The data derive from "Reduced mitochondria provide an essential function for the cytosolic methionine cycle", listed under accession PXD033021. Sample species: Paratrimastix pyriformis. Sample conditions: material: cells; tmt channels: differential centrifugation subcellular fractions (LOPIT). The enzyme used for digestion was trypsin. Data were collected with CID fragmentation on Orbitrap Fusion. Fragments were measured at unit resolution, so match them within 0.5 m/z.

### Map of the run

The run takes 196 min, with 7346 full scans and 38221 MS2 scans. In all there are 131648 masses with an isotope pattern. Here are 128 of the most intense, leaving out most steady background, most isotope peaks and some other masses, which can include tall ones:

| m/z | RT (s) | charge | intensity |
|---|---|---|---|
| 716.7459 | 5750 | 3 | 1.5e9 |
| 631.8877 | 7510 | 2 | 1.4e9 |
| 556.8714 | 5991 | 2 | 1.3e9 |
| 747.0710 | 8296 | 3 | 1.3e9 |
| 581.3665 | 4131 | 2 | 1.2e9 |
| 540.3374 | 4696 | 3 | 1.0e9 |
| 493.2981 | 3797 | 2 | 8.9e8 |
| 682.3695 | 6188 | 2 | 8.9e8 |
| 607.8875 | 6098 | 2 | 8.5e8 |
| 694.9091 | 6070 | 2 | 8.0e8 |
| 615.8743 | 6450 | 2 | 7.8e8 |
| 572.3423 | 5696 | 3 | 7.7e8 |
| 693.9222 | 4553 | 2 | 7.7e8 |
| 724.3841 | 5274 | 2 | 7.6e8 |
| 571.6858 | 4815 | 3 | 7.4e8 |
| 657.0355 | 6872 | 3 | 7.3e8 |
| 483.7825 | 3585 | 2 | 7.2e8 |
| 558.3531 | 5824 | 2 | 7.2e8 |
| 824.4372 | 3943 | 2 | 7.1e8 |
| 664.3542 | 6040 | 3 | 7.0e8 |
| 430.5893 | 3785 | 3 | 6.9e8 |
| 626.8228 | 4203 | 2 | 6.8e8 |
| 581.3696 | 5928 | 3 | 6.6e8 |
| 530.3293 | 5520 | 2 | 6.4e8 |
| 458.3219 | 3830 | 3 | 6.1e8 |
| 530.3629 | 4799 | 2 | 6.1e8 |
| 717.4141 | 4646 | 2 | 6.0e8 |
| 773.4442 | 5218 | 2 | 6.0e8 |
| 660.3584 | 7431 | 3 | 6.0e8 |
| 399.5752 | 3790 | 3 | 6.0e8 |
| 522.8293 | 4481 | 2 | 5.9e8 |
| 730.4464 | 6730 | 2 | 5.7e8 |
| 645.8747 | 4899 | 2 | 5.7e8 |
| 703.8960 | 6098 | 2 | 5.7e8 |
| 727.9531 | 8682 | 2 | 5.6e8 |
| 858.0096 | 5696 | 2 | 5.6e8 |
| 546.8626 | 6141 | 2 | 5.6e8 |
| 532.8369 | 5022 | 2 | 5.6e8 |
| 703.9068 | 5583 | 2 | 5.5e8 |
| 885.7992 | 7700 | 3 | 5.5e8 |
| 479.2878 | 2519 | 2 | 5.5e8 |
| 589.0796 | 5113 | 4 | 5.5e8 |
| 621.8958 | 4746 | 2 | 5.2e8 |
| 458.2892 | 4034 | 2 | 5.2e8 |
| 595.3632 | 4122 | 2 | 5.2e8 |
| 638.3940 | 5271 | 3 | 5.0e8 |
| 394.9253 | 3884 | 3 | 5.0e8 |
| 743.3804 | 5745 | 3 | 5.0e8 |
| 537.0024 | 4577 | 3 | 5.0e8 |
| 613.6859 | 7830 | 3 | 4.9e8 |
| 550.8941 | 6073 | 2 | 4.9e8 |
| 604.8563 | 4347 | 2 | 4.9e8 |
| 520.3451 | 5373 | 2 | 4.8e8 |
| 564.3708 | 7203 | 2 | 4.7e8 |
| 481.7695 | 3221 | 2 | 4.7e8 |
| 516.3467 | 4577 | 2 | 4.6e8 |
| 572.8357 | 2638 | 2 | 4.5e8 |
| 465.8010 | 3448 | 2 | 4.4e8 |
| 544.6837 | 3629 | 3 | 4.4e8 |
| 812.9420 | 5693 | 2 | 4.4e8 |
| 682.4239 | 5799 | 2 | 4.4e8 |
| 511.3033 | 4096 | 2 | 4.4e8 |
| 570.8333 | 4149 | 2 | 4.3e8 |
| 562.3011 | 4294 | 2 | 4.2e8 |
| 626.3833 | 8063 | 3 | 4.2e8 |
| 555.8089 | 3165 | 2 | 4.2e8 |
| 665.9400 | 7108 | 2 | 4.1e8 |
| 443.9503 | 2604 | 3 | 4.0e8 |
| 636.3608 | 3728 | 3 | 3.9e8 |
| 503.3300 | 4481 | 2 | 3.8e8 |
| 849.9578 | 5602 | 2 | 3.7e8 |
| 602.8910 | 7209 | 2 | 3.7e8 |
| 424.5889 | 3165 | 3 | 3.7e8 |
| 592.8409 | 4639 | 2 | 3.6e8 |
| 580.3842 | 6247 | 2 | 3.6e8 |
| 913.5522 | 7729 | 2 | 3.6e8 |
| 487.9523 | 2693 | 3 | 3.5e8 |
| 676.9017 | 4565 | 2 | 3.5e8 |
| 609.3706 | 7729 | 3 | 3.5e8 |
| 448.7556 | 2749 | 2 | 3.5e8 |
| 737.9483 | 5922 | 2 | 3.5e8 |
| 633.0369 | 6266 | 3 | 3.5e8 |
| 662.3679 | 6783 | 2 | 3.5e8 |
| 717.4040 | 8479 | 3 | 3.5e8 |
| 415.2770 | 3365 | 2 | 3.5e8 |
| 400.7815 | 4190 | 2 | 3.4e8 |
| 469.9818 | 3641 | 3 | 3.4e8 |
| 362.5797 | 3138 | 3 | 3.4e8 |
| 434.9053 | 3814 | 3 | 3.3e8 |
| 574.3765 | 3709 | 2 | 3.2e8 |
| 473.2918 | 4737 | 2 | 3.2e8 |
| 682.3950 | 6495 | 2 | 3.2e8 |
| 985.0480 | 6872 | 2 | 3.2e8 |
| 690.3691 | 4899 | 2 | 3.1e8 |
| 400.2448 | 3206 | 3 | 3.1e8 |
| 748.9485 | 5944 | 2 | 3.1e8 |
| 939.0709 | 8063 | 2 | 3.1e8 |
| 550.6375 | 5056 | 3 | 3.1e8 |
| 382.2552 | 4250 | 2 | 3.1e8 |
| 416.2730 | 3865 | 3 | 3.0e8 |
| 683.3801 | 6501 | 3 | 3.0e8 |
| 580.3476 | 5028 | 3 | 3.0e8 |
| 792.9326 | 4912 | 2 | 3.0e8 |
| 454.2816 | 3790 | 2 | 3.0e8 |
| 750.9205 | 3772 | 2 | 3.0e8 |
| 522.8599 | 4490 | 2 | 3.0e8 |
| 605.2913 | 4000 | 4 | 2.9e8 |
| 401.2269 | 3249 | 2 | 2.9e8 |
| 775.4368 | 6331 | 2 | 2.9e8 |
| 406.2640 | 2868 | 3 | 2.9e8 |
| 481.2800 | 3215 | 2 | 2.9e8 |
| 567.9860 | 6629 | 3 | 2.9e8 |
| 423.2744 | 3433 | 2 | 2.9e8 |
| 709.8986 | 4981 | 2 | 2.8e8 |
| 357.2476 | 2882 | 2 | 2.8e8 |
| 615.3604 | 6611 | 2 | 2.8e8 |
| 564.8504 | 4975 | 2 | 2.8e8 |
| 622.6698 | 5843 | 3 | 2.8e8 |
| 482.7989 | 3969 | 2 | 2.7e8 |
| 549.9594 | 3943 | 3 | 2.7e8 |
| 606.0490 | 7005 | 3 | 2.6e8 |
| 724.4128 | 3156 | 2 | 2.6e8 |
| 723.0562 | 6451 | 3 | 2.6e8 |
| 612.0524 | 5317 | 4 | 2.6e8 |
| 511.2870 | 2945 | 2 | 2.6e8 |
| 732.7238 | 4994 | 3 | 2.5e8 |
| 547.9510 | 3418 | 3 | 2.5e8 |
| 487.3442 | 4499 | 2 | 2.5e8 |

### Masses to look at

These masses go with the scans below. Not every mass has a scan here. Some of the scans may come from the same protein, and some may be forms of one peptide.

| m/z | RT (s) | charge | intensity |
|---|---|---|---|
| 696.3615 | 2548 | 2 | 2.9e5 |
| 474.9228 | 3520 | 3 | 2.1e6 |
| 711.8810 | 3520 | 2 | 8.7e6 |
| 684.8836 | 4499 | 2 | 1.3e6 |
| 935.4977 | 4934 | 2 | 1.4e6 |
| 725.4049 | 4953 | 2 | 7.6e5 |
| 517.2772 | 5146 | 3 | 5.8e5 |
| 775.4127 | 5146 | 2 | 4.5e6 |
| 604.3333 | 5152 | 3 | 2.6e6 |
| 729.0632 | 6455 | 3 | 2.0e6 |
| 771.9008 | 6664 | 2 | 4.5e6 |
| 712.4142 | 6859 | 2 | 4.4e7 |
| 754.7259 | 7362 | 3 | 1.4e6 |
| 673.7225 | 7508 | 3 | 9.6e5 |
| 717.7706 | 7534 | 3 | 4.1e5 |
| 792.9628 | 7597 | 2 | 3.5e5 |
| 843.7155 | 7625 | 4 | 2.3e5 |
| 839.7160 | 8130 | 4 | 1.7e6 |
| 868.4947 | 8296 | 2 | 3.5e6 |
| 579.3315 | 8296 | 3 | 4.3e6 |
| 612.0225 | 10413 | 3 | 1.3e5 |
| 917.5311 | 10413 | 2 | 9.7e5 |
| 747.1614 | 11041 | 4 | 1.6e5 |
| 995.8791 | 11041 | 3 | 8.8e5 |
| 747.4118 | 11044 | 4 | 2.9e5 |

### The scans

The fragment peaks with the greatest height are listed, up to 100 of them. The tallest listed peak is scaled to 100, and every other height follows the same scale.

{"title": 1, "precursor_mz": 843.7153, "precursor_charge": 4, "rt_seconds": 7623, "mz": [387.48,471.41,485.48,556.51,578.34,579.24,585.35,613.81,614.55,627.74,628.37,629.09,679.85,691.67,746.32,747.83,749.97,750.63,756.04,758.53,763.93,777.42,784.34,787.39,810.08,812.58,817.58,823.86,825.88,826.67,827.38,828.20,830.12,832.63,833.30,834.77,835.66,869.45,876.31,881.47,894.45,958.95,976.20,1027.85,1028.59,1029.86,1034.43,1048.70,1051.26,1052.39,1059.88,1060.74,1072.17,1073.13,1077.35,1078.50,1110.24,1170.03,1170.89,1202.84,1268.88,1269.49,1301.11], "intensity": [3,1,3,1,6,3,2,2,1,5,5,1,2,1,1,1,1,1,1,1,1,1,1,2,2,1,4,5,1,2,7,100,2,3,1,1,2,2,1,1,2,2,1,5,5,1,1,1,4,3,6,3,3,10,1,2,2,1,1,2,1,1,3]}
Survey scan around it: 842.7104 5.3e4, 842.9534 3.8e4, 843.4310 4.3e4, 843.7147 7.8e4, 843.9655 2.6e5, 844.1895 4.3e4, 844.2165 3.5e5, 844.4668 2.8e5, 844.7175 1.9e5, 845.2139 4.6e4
Proposed sequence: (tmt)-EGK(tmt)PVWVPFVRPGEAQLEFTM(ox)LNPR (high, 99%)
From: Dolichyl-diphosphooligosaccharide--protein glycosyltransferase 48 kDa subunit (PAPYR_4005, A0ABQ8UM99)
Assigned peaks: 1059.88 y18++, 578.34 b6++, 485.48 b5++, 387.48 b3++, 894.45 y7

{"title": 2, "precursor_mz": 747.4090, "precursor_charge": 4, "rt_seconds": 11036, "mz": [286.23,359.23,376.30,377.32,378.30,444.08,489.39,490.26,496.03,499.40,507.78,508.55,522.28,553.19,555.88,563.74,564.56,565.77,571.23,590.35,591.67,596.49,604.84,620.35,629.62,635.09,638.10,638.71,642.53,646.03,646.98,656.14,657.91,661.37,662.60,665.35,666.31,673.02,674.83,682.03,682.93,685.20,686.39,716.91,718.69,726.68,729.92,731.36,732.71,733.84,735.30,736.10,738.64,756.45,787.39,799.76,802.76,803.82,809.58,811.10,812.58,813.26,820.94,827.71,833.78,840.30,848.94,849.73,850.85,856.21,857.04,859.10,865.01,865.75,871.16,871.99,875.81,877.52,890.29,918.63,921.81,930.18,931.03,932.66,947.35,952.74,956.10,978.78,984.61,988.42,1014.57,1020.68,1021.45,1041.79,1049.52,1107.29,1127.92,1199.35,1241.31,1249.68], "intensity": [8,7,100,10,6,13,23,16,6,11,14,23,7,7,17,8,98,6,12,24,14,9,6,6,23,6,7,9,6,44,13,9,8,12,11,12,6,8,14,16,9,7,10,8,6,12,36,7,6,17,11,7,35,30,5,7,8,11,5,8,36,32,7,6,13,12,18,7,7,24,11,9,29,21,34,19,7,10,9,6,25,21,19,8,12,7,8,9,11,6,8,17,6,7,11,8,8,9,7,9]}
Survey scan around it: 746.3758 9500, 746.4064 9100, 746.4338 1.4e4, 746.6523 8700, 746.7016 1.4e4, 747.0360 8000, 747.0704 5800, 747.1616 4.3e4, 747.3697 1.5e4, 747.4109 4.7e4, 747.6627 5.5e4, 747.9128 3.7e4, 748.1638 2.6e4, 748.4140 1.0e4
Proposed sequence: (tmt)-LDLSNN(deam)QLYGYLSSELGDLATLK(tmt) (low, 45%); alternatively (tmt)-LDLSN(deam)NQLYGYLSSELGDLATLK(tmt) (very low, 25%); alternatively (tmt)-LDLSNNQLYGYLSSELGDLATLK(tmt) at M+1 (very low, 15%); alternatively (tmt)-LDLSNNQ(deam)LYGYLSSELGDLATLK(tmt) (very low, 5%)
A deamidated peptide is hard to tell from a heavier isotope of the unmodified one.
From: Leucine Rich Repeat protein (PAPYR_10877, A0ABQ8U987)
Assigned peaks (best match): 376.30 y1, 738.64 y12++, 813.26 b12++, 756.45 b11++, 590.35 y3, 489.39 y2, 930.18 y15++, 848.94 y14++, 682.03 y11++, 571.23 b3, 661.37 y4, 1049.52 b17++, 377.32 y1 isotope, 1199.35 b20++, 1249.68 b21++, 1107.29 b18++, 359.23 y1-NH3

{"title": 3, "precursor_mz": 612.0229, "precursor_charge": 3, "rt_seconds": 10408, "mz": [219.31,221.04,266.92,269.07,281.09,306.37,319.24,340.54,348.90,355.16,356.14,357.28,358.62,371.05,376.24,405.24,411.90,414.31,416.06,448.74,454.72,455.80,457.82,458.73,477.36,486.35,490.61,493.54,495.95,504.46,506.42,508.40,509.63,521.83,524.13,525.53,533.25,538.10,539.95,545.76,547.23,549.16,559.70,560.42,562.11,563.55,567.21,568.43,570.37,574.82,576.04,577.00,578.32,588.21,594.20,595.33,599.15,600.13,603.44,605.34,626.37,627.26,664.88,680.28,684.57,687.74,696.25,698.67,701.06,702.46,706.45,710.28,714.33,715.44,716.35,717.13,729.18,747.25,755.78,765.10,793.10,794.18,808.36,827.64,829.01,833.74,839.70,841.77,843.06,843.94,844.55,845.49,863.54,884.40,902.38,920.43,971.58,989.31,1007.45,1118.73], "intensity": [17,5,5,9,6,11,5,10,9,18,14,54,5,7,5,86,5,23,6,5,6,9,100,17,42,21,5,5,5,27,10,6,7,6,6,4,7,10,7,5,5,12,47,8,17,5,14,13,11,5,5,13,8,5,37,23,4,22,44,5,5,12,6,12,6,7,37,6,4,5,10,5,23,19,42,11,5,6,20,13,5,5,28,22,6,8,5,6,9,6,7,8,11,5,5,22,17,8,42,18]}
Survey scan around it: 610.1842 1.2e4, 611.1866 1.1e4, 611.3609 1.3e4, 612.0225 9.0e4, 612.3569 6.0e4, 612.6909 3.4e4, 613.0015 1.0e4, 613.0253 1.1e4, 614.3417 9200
Proposed sequence: (tmt)-IGQVSISGFPLTVSSL (high, 99%)
From: Dolichyl-diphosphooligosaccharide--protein glycosyltransferase 48 kDa subunit (PAPYR_4005, A0ABQ8UM99)
Assigned peaks: 457.82 b7++, 405.24 y4, 559.70 b9++, 477.36 b8-H2O++, 1007.45 y10, 716.35 y7, 808.36 b14++, 714.33 b5, 827.64 b6, 920.43 y9, 486.35 b8++, 1118.73 b9, 971.58 b8, 219.31 y2, 765.10 b13++, 627.26 b4, 863.54 y8, 306.37 y3, 706.45 b12-H2O++, 506.42 y5, 843.06 b15-H2O++

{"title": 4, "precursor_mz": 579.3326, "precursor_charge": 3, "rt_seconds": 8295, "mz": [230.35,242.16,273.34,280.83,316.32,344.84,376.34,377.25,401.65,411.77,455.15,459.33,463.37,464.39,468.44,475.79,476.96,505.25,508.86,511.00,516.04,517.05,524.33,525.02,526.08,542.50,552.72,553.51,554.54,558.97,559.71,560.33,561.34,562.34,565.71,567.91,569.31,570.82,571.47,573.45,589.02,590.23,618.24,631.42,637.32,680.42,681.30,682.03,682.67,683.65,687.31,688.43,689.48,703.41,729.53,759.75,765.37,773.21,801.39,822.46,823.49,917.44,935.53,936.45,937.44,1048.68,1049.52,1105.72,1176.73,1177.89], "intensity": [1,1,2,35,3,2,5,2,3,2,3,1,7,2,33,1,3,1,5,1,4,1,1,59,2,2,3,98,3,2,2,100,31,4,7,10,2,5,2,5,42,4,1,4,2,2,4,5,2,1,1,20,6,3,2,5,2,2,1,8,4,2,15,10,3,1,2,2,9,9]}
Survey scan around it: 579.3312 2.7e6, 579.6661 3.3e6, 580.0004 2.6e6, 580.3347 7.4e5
Proposed sequence: (tmt)-C(cam)DIFGLLGAPSK(tmt) (high, 99%)
From: Methionine synthase (PAPYR_5127, A0ABQ8UIL8)
Assigned peaks: 560.33 y3, 553.51 b8++, 525.02 b7++, 589.02 b9++, 280.83 y3++, 468.44 b6++, 561.34 y3 isotope, 688.43 y5, 935.53 b6, 936.45 b6 isotope, 1176.73 b9, 822.46 b5, 463.37 y2, 689.48 y5 isotope, 376.34 y1, 631.42 y4, 823.49 b5 isotope, 316.32 y4++, 1105.72 b8, 464.39 y2 isotope

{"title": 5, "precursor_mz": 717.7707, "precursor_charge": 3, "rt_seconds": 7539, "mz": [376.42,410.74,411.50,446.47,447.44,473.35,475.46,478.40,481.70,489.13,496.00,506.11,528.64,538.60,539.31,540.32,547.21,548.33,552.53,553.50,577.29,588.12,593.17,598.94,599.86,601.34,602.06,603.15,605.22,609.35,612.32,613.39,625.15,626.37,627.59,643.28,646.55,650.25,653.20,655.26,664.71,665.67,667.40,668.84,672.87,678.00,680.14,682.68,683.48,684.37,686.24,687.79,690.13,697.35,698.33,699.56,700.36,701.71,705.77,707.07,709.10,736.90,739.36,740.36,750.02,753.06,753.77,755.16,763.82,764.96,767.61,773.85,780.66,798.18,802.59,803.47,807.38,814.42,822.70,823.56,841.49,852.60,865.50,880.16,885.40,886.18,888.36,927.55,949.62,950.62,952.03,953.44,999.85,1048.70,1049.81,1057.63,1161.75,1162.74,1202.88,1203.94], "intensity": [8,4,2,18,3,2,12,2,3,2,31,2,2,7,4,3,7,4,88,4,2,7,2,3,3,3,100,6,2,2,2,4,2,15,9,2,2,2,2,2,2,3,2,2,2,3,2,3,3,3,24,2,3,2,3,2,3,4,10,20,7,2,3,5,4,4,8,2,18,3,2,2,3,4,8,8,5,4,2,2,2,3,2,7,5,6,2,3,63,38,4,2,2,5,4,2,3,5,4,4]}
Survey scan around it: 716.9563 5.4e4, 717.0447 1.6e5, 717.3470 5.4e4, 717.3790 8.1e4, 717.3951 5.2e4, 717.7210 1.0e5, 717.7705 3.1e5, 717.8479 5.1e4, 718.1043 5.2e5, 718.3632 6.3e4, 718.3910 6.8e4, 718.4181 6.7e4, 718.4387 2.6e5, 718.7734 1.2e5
Proposed sequence: (tmt)-AIPDGHAVLVPLISYK(tmt) (high, 99%)
From: Uncharacterized protein (PAPYR_10539, A0ABQ8U5Q3)
Assigned peaks: 602.06 b10++, 552.53 b9++, 949.62 y6, 950.62 y6 isotope, 496.00 b8++, 707.07 b12++, 763.82 y12++ or b13++, 446.47 b7++, 626.37 y3 or b4, 475.46 y6++, 376.42 y1, 1048.70 y7, 1049.81 y7 isotope, 539.31 y2, 683.48 b5, 852.60 y5, 1161.75 y8

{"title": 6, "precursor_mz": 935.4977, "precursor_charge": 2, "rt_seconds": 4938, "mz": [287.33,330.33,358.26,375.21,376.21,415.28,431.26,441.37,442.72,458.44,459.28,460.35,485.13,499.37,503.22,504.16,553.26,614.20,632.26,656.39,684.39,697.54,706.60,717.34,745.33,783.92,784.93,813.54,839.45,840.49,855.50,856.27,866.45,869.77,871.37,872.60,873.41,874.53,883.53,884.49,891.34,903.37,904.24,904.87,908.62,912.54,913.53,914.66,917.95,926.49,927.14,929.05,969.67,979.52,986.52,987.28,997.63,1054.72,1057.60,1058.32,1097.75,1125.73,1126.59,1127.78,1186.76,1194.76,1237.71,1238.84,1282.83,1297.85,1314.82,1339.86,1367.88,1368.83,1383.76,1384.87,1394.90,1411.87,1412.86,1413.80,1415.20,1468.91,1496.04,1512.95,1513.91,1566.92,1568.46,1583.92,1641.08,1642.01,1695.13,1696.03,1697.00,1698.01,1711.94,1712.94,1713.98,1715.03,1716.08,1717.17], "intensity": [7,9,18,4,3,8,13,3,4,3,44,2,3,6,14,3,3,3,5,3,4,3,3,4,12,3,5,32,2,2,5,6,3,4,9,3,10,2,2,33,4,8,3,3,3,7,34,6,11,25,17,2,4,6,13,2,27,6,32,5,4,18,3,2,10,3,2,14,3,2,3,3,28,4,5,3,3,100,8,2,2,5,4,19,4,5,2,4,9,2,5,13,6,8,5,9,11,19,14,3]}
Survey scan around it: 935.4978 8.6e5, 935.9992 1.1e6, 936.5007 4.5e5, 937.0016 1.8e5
Proposed sequence: (tmt)-GATPQEAIQLEQAER (high, 99%)
From: Outer arm dynein light chain 1 (PAPYR_8653, A0ABQ8UEB2)
Assigned peaks: 1411.87 y12, 459.28 b3, 884.49 b7, 813.54 b6, 1057.60 y9, 1367.88 b11, 997.63 b8, 926.49 precursor-H2O++, 1512.95 y13, 358.26 b2, 1125.73 b9, 503.22 y4, 1238.84 b10, 1696.03 b14, 986.52 y8, 431.26 a3, 745.33 y6, 1186.76 y10, 873.41 y7, 330.33 a2, 1412.86 y12 isotope, 979.52 b8-H2O, 1697.00 b14 isotope, 632.26 y5, 855.50 y7-H2O, 1583.92 y14, 684.39 b5, 1513.91 y13 isotope, 1368.83 b11 isotope, 375.21 y3, 441.37 b3-H2O, 1339.86 a11, 866.45 b7-H2O, 656.39 a5, 1314.82 y11, 504.16 y4 isotope, 1126.59 b9 isotope, 460.35 b3 isotope, 874.53 y7 isotope

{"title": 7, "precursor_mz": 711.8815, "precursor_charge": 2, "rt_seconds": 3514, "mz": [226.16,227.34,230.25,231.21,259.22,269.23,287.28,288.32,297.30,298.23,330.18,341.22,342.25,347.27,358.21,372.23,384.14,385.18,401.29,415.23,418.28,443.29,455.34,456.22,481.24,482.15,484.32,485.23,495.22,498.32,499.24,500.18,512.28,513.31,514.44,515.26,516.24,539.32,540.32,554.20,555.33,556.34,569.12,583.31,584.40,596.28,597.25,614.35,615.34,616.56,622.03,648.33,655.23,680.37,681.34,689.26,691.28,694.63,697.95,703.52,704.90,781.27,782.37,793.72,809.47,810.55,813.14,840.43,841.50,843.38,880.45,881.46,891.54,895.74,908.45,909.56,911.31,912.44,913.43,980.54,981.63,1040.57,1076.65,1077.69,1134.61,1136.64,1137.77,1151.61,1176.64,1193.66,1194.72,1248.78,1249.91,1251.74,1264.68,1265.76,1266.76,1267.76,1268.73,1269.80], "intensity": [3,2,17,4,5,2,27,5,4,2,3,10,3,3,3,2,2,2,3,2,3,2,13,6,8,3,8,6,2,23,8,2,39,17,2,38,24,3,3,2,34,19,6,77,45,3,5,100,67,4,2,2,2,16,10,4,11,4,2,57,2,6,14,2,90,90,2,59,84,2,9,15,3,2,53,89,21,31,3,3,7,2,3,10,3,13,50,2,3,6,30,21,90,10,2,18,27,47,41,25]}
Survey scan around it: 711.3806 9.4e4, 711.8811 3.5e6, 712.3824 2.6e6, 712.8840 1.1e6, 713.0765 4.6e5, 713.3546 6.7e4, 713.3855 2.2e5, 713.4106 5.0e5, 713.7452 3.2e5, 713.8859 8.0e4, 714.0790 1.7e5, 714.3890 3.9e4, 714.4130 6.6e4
Proposed sequence: (tmt)-GPQAPEVPAGDR (high, 99%)
From: Methionine synthase (PAPYR_5127, A0ABQ8UIL8)
Assigned peaks: 614.35 y6, 809.47 b6, 583.31 b4, 840.43 y8, 908.45 b7, 512.28 b3, 515.26 y5, 555.33 a4, 287.28 b1, 498.32 y5-NH3, 1248.78 b11, 911.31 y9, 513.31 b3 isotope, 680.37 b5, 1136.64 y11, 484.32 a3, 499.24 y5-NH3 isotope, 597.25 y6-NH3, 259.22 a1, 347.27 y3, 330.18 y3-NH3, 596.28 y6-H2O, 418.28 y4, 1076.65 b9, 891.54 b7-NH3, 372.23 y7++, 495.22 b3-NH3

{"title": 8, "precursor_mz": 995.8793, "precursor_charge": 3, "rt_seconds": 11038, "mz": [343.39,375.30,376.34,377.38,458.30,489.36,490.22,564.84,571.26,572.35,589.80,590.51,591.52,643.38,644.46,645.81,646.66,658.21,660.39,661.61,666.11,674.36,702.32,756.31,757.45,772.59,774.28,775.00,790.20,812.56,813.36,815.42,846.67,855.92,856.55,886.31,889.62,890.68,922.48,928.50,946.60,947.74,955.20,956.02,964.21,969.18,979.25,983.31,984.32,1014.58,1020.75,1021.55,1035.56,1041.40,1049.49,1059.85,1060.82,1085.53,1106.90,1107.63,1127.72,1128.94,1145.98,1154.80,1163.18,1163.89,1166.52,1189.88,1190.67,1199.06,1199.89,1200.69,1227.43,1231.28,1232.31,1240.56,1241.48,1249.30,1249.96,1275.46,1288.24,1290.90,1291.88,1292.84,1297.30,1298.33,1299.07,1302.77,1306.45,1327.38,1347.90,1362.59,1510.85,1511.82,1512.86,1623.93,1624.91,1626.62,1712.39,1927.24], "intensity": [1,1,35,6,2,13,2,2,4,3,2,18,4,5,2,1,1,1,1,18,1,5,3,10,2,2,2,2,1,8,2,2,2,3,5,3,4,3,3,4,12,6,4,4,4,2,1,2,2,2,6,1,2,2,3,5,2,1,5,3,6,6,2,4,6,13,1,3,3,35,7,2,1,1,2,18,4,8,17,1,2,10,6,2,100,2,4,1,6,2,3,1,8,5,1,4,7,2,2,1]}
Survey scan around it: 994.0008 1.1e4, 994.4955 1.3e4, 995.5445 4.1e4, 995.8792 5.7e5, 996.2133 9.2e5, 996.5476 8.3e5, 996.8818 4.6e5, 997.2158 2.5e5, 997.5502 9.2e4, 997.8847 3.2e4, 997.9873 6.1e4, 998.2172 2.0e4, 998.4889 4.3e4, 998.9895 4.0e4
Proposed sequence: (tmt)-LDLSNNQLYGYLSSELGDLATLK(tmt) (high, 99%)
From: Leucine Rich Repeat protein (PAPYR_10877, A0ABQ8U987)
Assigned peaks: 376.34 y1, 1199.06 b20++, 661.61 y4, 590.51 y3, 1240.56 b21-H2O++ or b21-NH3++, 489.36 y2, 946.60 y7, 1290.90 b9, 756.31 b11++, 812.56 b12++, 1510.85 b11, 1249.30 b21++, 1127.72 b8, 1163.18 b19++, 947.74 y7 isotope, 377.38 y1 isotope, 1291.88 b9 isotope, 1020.75 b16++, 1059.85 y8, 1511.82 b11 isotope, 1623.93 b12, 955.20 b15-H2O++, 889.62 y6, 591.52 y3 isotope, 964.21 b15++, 1347.90 b10, 1107.63 y18++, 1189.88 b20-H2O++, 1060.82 y8 isotope, 490.22 y2 isotope, 1014.58 b7, 772.59 b5

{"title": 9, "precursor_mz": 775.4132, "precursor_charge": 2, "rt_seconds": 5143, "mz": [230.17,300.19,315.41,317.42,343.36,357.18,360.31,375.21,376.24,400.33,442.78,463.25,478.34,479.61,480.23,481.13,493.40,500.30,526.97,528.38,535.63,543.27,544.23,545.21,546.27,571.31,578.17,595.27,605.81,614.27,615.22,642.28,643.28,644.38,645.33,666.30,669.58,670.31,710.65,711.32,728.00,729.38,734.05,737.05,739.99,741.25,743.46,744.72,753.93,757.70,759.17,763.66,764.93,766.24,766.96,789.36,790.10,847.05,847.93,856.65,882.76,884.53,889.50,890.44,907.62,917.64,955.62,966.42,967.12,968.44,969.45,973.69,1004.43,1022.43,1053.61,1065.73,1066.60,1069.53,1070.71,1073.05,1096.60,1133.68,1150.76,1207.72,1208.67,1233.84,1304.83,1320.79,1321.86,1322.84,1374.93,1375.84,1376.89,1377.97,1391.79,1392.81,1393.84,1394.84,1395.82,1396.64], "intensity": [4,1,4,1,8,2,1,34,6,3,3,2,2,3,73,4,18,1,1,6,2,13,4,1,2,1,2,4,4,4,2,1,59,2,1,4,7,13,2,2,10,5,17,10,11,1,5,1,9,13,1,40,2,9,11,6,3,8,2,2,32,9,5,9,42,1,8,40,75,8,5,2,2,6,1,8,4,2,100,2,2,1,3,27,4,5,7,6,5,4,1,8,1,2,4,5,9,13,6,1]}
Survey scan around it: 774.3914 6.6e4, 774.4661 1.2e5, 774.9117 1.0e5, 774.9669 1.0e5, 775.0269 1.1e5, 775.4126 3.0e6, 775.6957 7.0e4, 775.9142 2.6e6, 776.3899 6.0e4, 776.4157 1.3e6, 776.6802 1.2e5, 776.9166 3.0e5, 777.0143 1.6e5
Proposed sequence: (tmt)-IGQDQLADYAAR (high, 99%)
From: Methionine synthase (PAPYR_5127, A0ABQ8UIL8)
Assigned peaks: 1070.71 b8, 480.23 y4, 643.28 b4, 907.62 y8, 1207.72 y11, 890.44 y8-NH3, 884.53 b6, 766.24 precursor-H2O++, 1375.84 b11, 955.62 b7, 343.36 b1, 1304.83 b10, 1022.43 y9, 528.38 b3, 889.50 y8-H2O, 743.46 a5, 1233.84 b9, 315.41 a1, 595.27 y5, 481.13 y4 isotope, 1208.67 y11 isotope, 666.30 y6, 400.33 b2, 1150.76 y10, 463.25 y4-NH3, 644.38 b4 isotope, 1376.89 b11 isotope

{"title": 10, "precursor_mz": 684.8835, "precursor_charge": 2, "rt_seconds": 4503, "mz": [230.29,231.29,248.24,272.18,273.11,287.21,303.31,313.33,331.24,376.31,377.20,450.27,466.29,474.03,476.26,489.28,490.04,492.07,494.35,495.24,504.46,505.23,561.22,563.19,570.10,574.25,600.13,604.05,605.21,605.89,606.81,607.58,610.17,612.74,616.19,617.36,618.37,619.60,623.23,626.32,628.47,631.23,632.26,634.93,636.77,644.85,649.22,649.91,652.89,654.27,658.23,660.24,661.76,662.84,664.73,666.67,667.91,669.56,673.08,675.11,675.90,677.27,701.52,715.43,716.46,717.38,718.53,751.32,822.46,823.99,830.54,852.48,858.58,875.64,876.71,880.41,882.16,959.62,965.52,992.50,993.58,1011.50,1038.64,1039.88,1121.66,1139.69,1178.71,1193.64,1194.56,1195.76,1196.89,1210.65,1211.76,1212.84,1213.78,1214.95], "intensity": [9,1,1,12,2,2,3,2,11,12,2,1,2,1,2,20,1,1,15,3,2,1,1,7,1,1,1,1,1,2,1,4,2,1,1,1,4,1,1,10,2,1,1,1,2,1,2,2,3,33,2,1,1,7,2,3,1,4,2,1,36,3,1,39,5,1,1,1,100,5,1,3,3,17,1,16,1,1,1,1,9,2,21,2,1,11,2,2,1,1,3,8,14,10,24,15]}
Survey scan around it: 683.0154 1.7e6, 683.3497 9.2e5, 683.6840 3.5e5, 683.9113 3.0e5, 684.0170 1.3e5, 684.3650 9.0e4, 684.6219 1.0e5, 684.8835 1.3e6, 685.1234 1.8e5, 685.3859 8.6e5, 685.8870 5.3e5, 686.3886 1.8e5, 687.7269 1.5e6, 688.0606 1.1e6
Proposed sequence: unidentified

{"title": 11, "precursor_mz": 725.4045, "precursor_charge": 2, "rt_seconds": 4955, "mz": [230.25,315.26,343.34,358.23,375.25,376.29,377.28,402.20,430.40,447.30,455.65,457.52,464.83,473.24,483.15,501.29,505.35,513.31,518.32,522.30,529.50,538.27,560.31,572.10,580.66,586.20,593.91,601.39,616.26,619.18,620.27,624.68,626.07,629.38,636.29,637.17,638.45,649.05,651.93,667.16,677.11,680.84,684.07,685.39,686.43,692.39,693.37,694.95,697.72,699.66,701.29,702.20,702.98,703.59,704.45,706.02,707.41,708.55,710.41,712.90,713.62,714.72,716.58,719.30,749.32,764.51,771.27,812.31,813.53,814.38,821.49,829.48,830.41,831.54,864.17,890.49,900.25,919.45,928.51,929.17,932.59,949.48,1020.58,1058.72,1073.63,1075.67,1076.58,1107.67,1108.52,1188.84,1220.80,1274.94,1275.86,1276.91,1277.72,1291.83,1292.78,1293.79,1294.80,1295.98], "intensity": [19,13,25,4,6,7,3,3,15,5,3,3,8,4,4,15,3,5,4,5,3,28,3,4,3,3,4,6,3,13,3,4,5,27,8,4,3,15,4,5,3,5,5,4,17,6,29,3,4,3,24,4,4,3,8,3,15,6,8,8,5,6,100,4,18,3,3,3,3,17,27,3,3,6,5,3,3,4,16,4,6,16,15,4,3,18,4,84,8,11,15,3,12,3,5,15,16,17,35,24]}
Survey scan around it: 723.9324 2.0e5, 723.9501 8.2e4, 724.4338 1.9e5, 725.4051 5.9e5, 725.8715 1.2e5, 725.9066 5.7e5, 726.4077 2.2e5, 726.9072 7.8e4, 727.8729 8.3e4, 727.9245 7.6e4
Proposed sequence: (tmt)-ISAQGQNFLSR (high, 99%)
From: Cyclin-dependent kinase 10 (PAPYR_1176, A0ABQ8UZ20)
Assigned peaks: 716.58 precursor-H2O++, 1107.67 y10, 629.38 b4, 821.49 y7, 343.34 b1, 1075.67 b8, 686.43 b5, 814.38 b6, 949.48 y8, 928.51 b7, 430.40 b2, 501.29 b3, 1020.58 y9, 315.26 a1, 1275.86 b10, 1188.84 b9, 636.29 y5, 1108.52 y10 isotope, 601.39 a4, 375.25 y3, 932.59 y8-NH3, 522.30 y4, 637.17 y5 isotope, 358.23 y3-NH3, 1076.58 b8 isotope, 505.35 y4-NH3, 1276.91 b10 isotope, 764.51 y6

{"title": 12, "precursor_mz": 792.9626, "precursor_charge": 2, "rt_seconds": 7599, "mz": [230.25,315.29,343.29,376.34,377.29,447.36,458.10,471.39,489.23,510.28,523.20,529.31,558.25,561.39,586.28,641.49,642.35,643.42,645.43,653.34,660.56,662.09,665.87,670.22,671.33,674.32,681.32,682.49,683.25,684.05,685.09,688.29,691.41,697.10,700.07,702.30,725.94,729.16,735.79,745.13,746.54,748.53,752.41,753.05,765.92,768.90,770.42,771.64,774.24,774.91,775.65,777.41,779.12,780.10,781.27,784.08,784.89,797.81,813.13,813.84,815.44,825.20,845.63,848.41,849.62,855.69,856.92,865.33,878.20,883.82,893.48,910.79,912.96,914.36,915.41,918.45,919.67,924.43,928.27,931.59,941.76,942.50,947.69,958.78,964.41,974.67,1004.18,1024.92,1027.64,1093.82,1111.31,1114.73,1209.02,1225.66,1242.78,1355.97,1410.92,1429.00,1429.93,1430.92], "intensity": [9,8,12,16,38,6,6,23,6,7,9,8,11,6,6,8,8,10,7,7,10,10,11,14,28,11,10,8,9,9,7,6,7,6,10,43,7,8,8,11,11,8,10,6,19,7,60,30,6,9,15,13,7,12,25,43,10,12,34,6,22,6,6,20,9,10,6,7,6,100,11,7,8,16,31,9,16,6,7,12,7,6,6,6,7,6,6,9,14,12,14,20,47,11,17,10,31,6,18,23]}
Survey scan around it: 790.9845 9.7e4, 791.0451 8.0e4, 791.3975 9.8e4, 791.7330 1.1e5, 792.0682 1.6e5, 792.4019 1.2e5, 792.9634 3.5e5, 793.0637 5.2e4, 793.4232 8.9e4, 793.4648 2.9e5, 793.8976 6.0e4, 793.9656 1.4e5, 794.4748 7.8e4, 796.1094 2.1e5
Proposed sequence: (tmt)-LQSLVLPIDSDR (high, 99%)
From: Uncharacterized protein (PAPYR_9569, A0ABQ8U839)
Assigned peaks: 883.82 b6, 770.42 b5, 1209.02 b9, 702.30 y6, 784.08 precursor-H2O++, 377.29 y3, 1410.92 b11, 671.33 b4, 471.39 b2, 815.44 y7, 1114.73 y10, 1242.78 y11, 914.36 y8, 1027.64 y9, 343.29 b1, 1093.82 b8, 1225.66 y11-NH3, 558.25 b3 or y10++, 643.42 a4, 315.29 a1, 458.10 y8++

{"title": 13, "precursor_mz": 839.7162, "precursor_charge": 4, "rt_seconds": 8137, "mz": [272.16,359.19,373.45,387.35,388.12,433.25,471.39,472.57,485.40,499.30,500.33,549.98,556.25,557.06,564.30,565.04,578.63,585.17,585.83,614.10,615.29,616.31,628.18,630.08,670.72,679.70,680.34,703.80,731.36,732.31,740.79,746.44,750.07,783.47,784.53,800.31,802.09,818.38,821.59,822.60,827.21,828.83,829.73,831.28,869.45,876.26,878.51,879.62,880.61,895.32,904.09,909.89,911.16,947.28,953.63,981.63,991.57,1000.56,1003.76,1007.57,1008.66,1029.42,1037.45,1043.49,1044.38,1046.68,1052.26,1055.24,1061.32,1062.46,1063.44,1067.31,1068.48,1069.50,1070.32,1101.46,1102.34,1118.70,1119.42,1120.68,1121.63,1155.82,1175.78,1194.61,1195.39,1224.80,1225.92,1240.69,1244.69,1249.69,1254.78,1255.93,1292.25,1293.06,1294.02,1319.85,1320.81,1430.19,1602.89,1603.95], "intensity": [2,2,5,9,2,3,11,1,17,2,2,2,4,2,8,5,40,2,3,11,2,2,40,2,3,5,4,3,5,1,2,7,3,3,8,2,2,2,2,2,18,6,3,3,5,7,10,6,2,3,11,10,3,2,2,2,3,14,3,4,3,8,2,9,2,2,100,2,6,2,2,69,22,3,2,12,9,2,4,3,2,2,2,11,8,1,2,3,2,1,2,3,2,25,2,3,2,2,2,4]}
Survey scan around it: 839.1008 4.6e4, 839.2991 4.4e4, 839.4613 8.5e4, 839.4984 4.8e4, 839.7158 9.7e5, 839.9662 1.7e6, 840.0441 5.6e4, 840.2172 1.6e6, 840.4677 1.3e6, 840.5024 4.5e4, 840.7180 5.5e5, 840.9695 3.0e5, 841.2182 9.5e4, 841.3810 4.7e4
Relative to scan 1, this peptide measures about 16.00 Da lighter. Recurring here: scan 1's b3++, b5++ and b6++. Shifted by that mass: scan 1's y7 to 878.51.
Proposed sequence: (tmt)-EGK(tmt)PVWVPFVRPGEAQLEFTMLNPR (high, 99%)
From: Dolichyl-diphosphooligosaccharide--protein glycosyltransferase 48 kDa subunit (PAPYR_4005, A0ABQ8UM99)
Assigned peaks: 628.18 b7++, 578.63 b6++, 827.21 b18+++, 485.40 b5++, 1101.46 y19++, 614.10 y16-H2O+++, 1194.61 y20++, 878.51 y7, 909.89 b20+++, 387.35 b3++, 879.62 y7 isotope, 731.36 y6, 1007.57 y8, 1008.66 y8 isotope, 750.07 b9++, 1319.85 y11, 1120.68 y9, 1254.78 b7, 1602.89 y14, 1320.81 y11 isotope, 1292.25 y22++, 1121.63 y9 isotope, 732.31 y6 isotope

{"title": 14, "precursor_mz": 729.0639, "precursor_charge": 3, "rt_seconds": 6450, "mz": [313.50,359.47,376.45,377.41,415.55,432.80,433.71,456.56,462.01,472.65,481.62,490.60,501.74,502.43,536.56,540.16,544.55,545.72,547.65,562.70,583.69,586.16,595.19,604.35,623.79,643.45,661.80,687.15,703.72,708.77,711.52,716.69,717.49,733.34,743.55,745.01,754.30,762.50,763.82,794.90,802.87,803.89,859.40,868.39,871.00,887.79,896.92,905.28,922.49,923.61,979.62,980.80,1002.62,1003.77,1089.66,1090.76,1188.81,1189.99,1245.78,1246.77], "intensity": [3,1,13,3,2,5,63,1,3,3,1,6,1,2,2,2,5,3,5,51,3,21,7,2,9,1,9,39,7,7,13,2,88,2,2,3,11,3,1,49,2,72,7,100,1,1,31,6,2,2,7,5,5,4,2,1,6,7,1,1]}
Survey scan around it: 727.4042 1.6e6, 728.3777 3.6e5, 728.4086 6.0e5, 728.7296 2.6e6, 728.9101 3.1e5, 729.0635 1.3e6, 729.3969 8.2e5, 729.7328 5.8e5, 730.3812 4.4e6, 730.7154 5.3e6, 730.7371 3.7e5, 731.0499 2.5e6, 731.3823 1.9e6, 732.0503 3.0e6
Proposed sequence: no peptide assigned

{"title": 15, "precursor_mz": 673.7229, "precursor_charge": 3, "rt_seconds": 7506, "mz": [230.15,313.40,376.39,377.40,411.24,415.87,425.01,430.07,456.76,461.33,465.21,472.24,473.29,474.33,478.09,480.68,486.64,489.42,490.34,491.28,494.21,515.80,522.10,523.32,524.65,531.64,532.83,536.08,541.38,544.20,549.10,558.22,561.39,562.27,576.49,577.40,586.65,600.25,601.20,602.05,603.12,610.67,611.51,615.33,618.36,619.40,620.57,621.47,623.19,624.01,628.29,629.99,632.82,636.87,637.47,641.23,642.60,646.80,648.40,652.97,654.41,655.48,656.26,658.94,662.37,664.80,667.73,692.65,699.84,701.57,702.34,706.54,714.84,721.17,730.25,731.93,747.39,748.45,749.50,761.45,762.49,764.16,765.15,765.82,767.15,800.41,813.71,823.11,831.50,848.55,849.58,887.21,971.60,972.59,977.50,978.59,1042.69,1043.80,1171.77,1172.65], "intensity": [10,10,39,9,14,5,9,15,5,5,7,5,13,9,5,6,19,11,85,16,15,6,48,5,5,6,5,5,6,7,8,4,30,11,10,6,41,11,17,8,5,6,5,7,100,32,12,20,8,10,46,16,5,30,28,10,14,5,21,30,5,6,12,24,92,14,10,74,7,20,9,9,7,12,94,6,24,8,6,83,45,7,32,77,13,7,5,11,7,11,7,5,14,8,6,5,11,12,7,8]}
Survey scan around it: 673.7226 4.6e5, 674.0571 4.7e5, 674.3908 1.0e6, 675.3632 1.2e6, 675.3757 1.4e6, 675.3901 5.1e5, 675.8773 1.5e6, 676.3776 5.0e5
Proposed sequence: (tmt)-FATVLPLAETEGANK(tmt) (high, 99%)
From: Uncharacterized protein (PAPYR_9569, A0ABQ8U839)
Assigned peaks: 618.36 y4, 730.25 b12++, 490.34 y2, 761.45 b5, 765.82 b13++, 692.65 b11-H2O++, 522.10 b8++, 762.49 b5 isotope, 586.65 b9++, 376.39 y1, 619.40 y4 isotope, 636.87 b10++, 561.39 y3, 747.39 y5, 648.40 b4, 701.57 b11++, 486.64 b7++, 491.28 y2 isotope, 629.99 y10++, 971.60 b7, 473.29 y2-NH3, 1042.69 b8, 562.27 y3 isotope, 489.42 y7++, 848.55 y6, 667.73 precursor-H2O+++, 377.40 y1 isotope, 972.59 b7 isotope, 748.45 y5 isotope, 1171.77 b9, 831.50 y6-NH3, 849.58 y6 isotope, 977.50 y7

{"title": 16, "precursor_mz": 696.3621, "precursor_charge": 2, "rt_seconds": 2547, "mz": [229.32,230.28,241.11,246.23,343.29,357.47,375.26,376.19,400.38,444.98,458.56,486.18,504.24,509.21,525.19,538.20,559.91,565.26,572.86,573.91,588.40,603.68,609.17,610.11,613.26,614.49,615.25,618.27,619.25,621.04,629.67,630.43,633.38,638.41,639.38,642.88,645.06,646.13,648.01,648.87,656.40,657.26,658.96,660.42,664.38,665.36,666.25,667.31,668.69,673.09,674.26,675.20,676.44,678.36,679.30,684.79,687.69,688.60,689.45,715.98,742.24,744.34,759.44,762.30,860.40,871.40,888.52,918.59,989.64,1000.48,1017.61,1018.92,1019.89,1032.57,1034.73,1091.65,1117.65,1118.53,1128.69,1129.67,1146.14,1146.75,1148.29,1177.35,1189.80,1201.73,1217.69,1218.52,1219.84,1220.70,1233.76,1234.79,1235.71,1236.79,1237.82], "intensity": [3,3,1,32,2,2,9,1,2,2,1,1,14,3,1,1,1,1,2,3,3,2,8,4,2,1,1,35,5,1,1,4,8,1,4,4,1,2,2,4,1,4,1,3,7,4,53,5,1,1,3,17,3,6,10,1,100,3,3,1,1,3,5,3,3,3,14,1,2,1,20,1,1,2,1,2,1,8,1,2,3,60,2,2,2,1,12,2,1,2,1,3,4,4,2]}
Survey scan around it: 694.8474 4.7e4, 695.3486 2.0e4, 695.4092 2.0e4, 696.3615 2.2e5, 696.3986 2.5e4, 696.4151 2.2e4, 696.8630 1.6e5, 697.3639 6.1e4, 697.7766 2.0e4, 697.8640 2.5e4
Proposed sequence: (tmt)-IMREEEEAR (high, 99%)
From: Outer arm dynein light chain 1 (PAPYR_8653, A0ABQ8UEB2)
Assigned peaks: 687.69 precursor-H2O++, 1146.75 b7, 246.23 y2, 1017.61 b6, 504.24 y4, 888.52 b5, 1217.69 b8, 375.26 y3, 633.38 y5, 759.44 b4, 630.43 b3, 744.34 y6-H2O, 762.30 y6, 989.64 a6, 343.29 b1, 1032.57 y8-NH3, 1218.52 b8 isotope, 376.19 y3 isotope

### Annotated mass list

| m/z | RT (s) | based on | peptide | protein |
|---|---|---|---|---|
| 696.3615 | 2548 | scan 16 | (tmt)-IMREEEEAR | Outer arm dynein light chain 1 (A0ABQ8UEB2) |
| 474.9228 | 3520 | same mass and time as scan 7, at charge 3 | (tmt)-GPQAPEVPAGDR | Methionine synthase (A0ABQ8UIL8) |
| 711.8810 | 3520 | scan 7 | (tmt)-GPQAPEVPAGDR | Methionine synthase (A0ABQ8UIL8) |
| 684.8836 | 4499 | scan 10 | unknown | - |
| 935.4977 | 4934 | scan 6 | (tmt)-GATPQEAIQLEQAER | Outer arm dynein light chain 1 (A0ABQ8UEB2) |
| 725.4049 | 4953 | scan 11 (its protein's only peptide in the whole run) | (tmt)-ISAQGQNFLSR | Cyclin-dependent kinase 10 (A0ABQ8UZ20) (rests on one peptide) |
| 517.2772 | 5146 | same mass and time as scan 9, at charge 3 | (tmt)-IGQDQLADYAAR | Methionine synthase (A0ABQ8UIL8) |
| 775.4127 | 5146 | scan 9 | (tmt)-IGQDQLADYAAR | Methionine synthase (A0ABQ8UIL8) |
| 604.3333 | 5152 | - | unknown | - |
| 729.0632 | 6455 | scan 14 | unknown | - |
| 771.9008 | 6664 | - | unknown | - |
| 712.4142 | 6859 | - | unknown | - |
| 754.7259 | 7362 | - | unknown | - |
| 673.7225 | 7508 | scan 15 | (tmt)-FATVLPLAETEGANK(tmt) | Uncharacterized protein (A0ABQ8U839) |
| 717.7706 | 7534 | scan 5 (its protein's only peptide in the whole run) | (tmt)-AIPDGHAVLVPLISYK(tmt) | Uncharacterized protein (A0ABQ8U5Q3) (rests on one peptide) |
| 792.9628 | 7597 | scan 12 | (tmt)-LQSLVLPIDSDR | Uncharacterized protein (A0ABQ8U839) |
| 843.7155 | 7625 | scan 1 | (tmt)-EGK(tmt)PVWVPFVRPGEAQLEFTM(ox)LNPR | Dolichyl-diphosphooligosaccharide--protein glycosyltransferase 48 kDa subunit (A0ABQ8UM99) |
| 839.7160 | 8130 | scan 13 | (tmt)-EGK(tmt)PVWVPFVRPGEAQLEFTMLNPR | Dolichyl-diphosphooligosaccharide--protein glycosyltransferase 48 kDa subunit (A0ABQ8UM99) |
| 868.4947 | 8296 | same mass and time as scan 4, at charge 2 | (tmt)-C(cam)DIFGLLGAPSK(tmt) | Methionine synthase (A0ABQ8UIL8) |
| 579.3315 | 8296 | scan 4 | (tmt)-C(cam)DIFGLLGAPSK(tmt) | Methionine synthase (A0ABQ8UIL8) |
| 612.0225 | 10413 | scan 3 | (tmt)-IGQVSISGFPLTVSSL | Dolichyl-diphosphooligosaccharide--protein glycosyltransferase 48 kDa subunit (A0ABQ8UM99) |
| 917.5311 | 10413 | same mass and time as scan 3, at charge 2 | (tmt)-IGQVSISGFPLTVSSL | Dolichyl-diphosphooligosaccharide--protein glycosyltransferase 48 kDa subunit (A0ABQ8UM99) |
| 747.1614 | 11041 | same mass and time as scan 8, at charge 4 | (tmt)-LDLSNNQLYGYLSSELGDLATLK(tmt) | Leucine Rich Repeat protein (A0ABQ8U987) |
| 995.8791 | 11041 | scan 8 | (tmt)-LDLSNNQLYGYLSSELGDLATLK(tmt) | Leucine Rich Repeat protein (A0ABQ8U987) |
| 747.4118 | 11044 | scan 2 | (tmt)-LDLSNN(deam)QLYGYLSSELGDLATLK(tmt) (uncertain) | Leucine Rich Repeat protein (A0ABQ8U987) |

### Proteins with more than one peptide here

- Scans 1, 3 and 13: 2 peptides of Dolichyl-diphosphooligosaccharide--protein glycosyltransferase 48 kDa subunit (PAPYR_4005, A0ABQ8UM99). These scans cover residues 156-171 and 296-320 of its 415 residues.
- Scans 4, 7 and 9: 3 peptides of Methionine synthase (PAPYR_5127, A0ABQ8UIL8). These scans cover residues 19-30, 117-128 and 168-179 of its 196 residues.
- Scans 6 and 16: 2 peptides of Outer arm dynein light chain 1 (PAPYR_8653, A0ABQ8UEB2). These scans cover residues 236-250 and 280-288 of its 639 residues.
- Scans 12 and 15: 2 peptides of Uncharacterized protein (PAPYR_9569, A0ABQ8U839). These scans cover residues 142-153 and 554-568 of its 568 residues.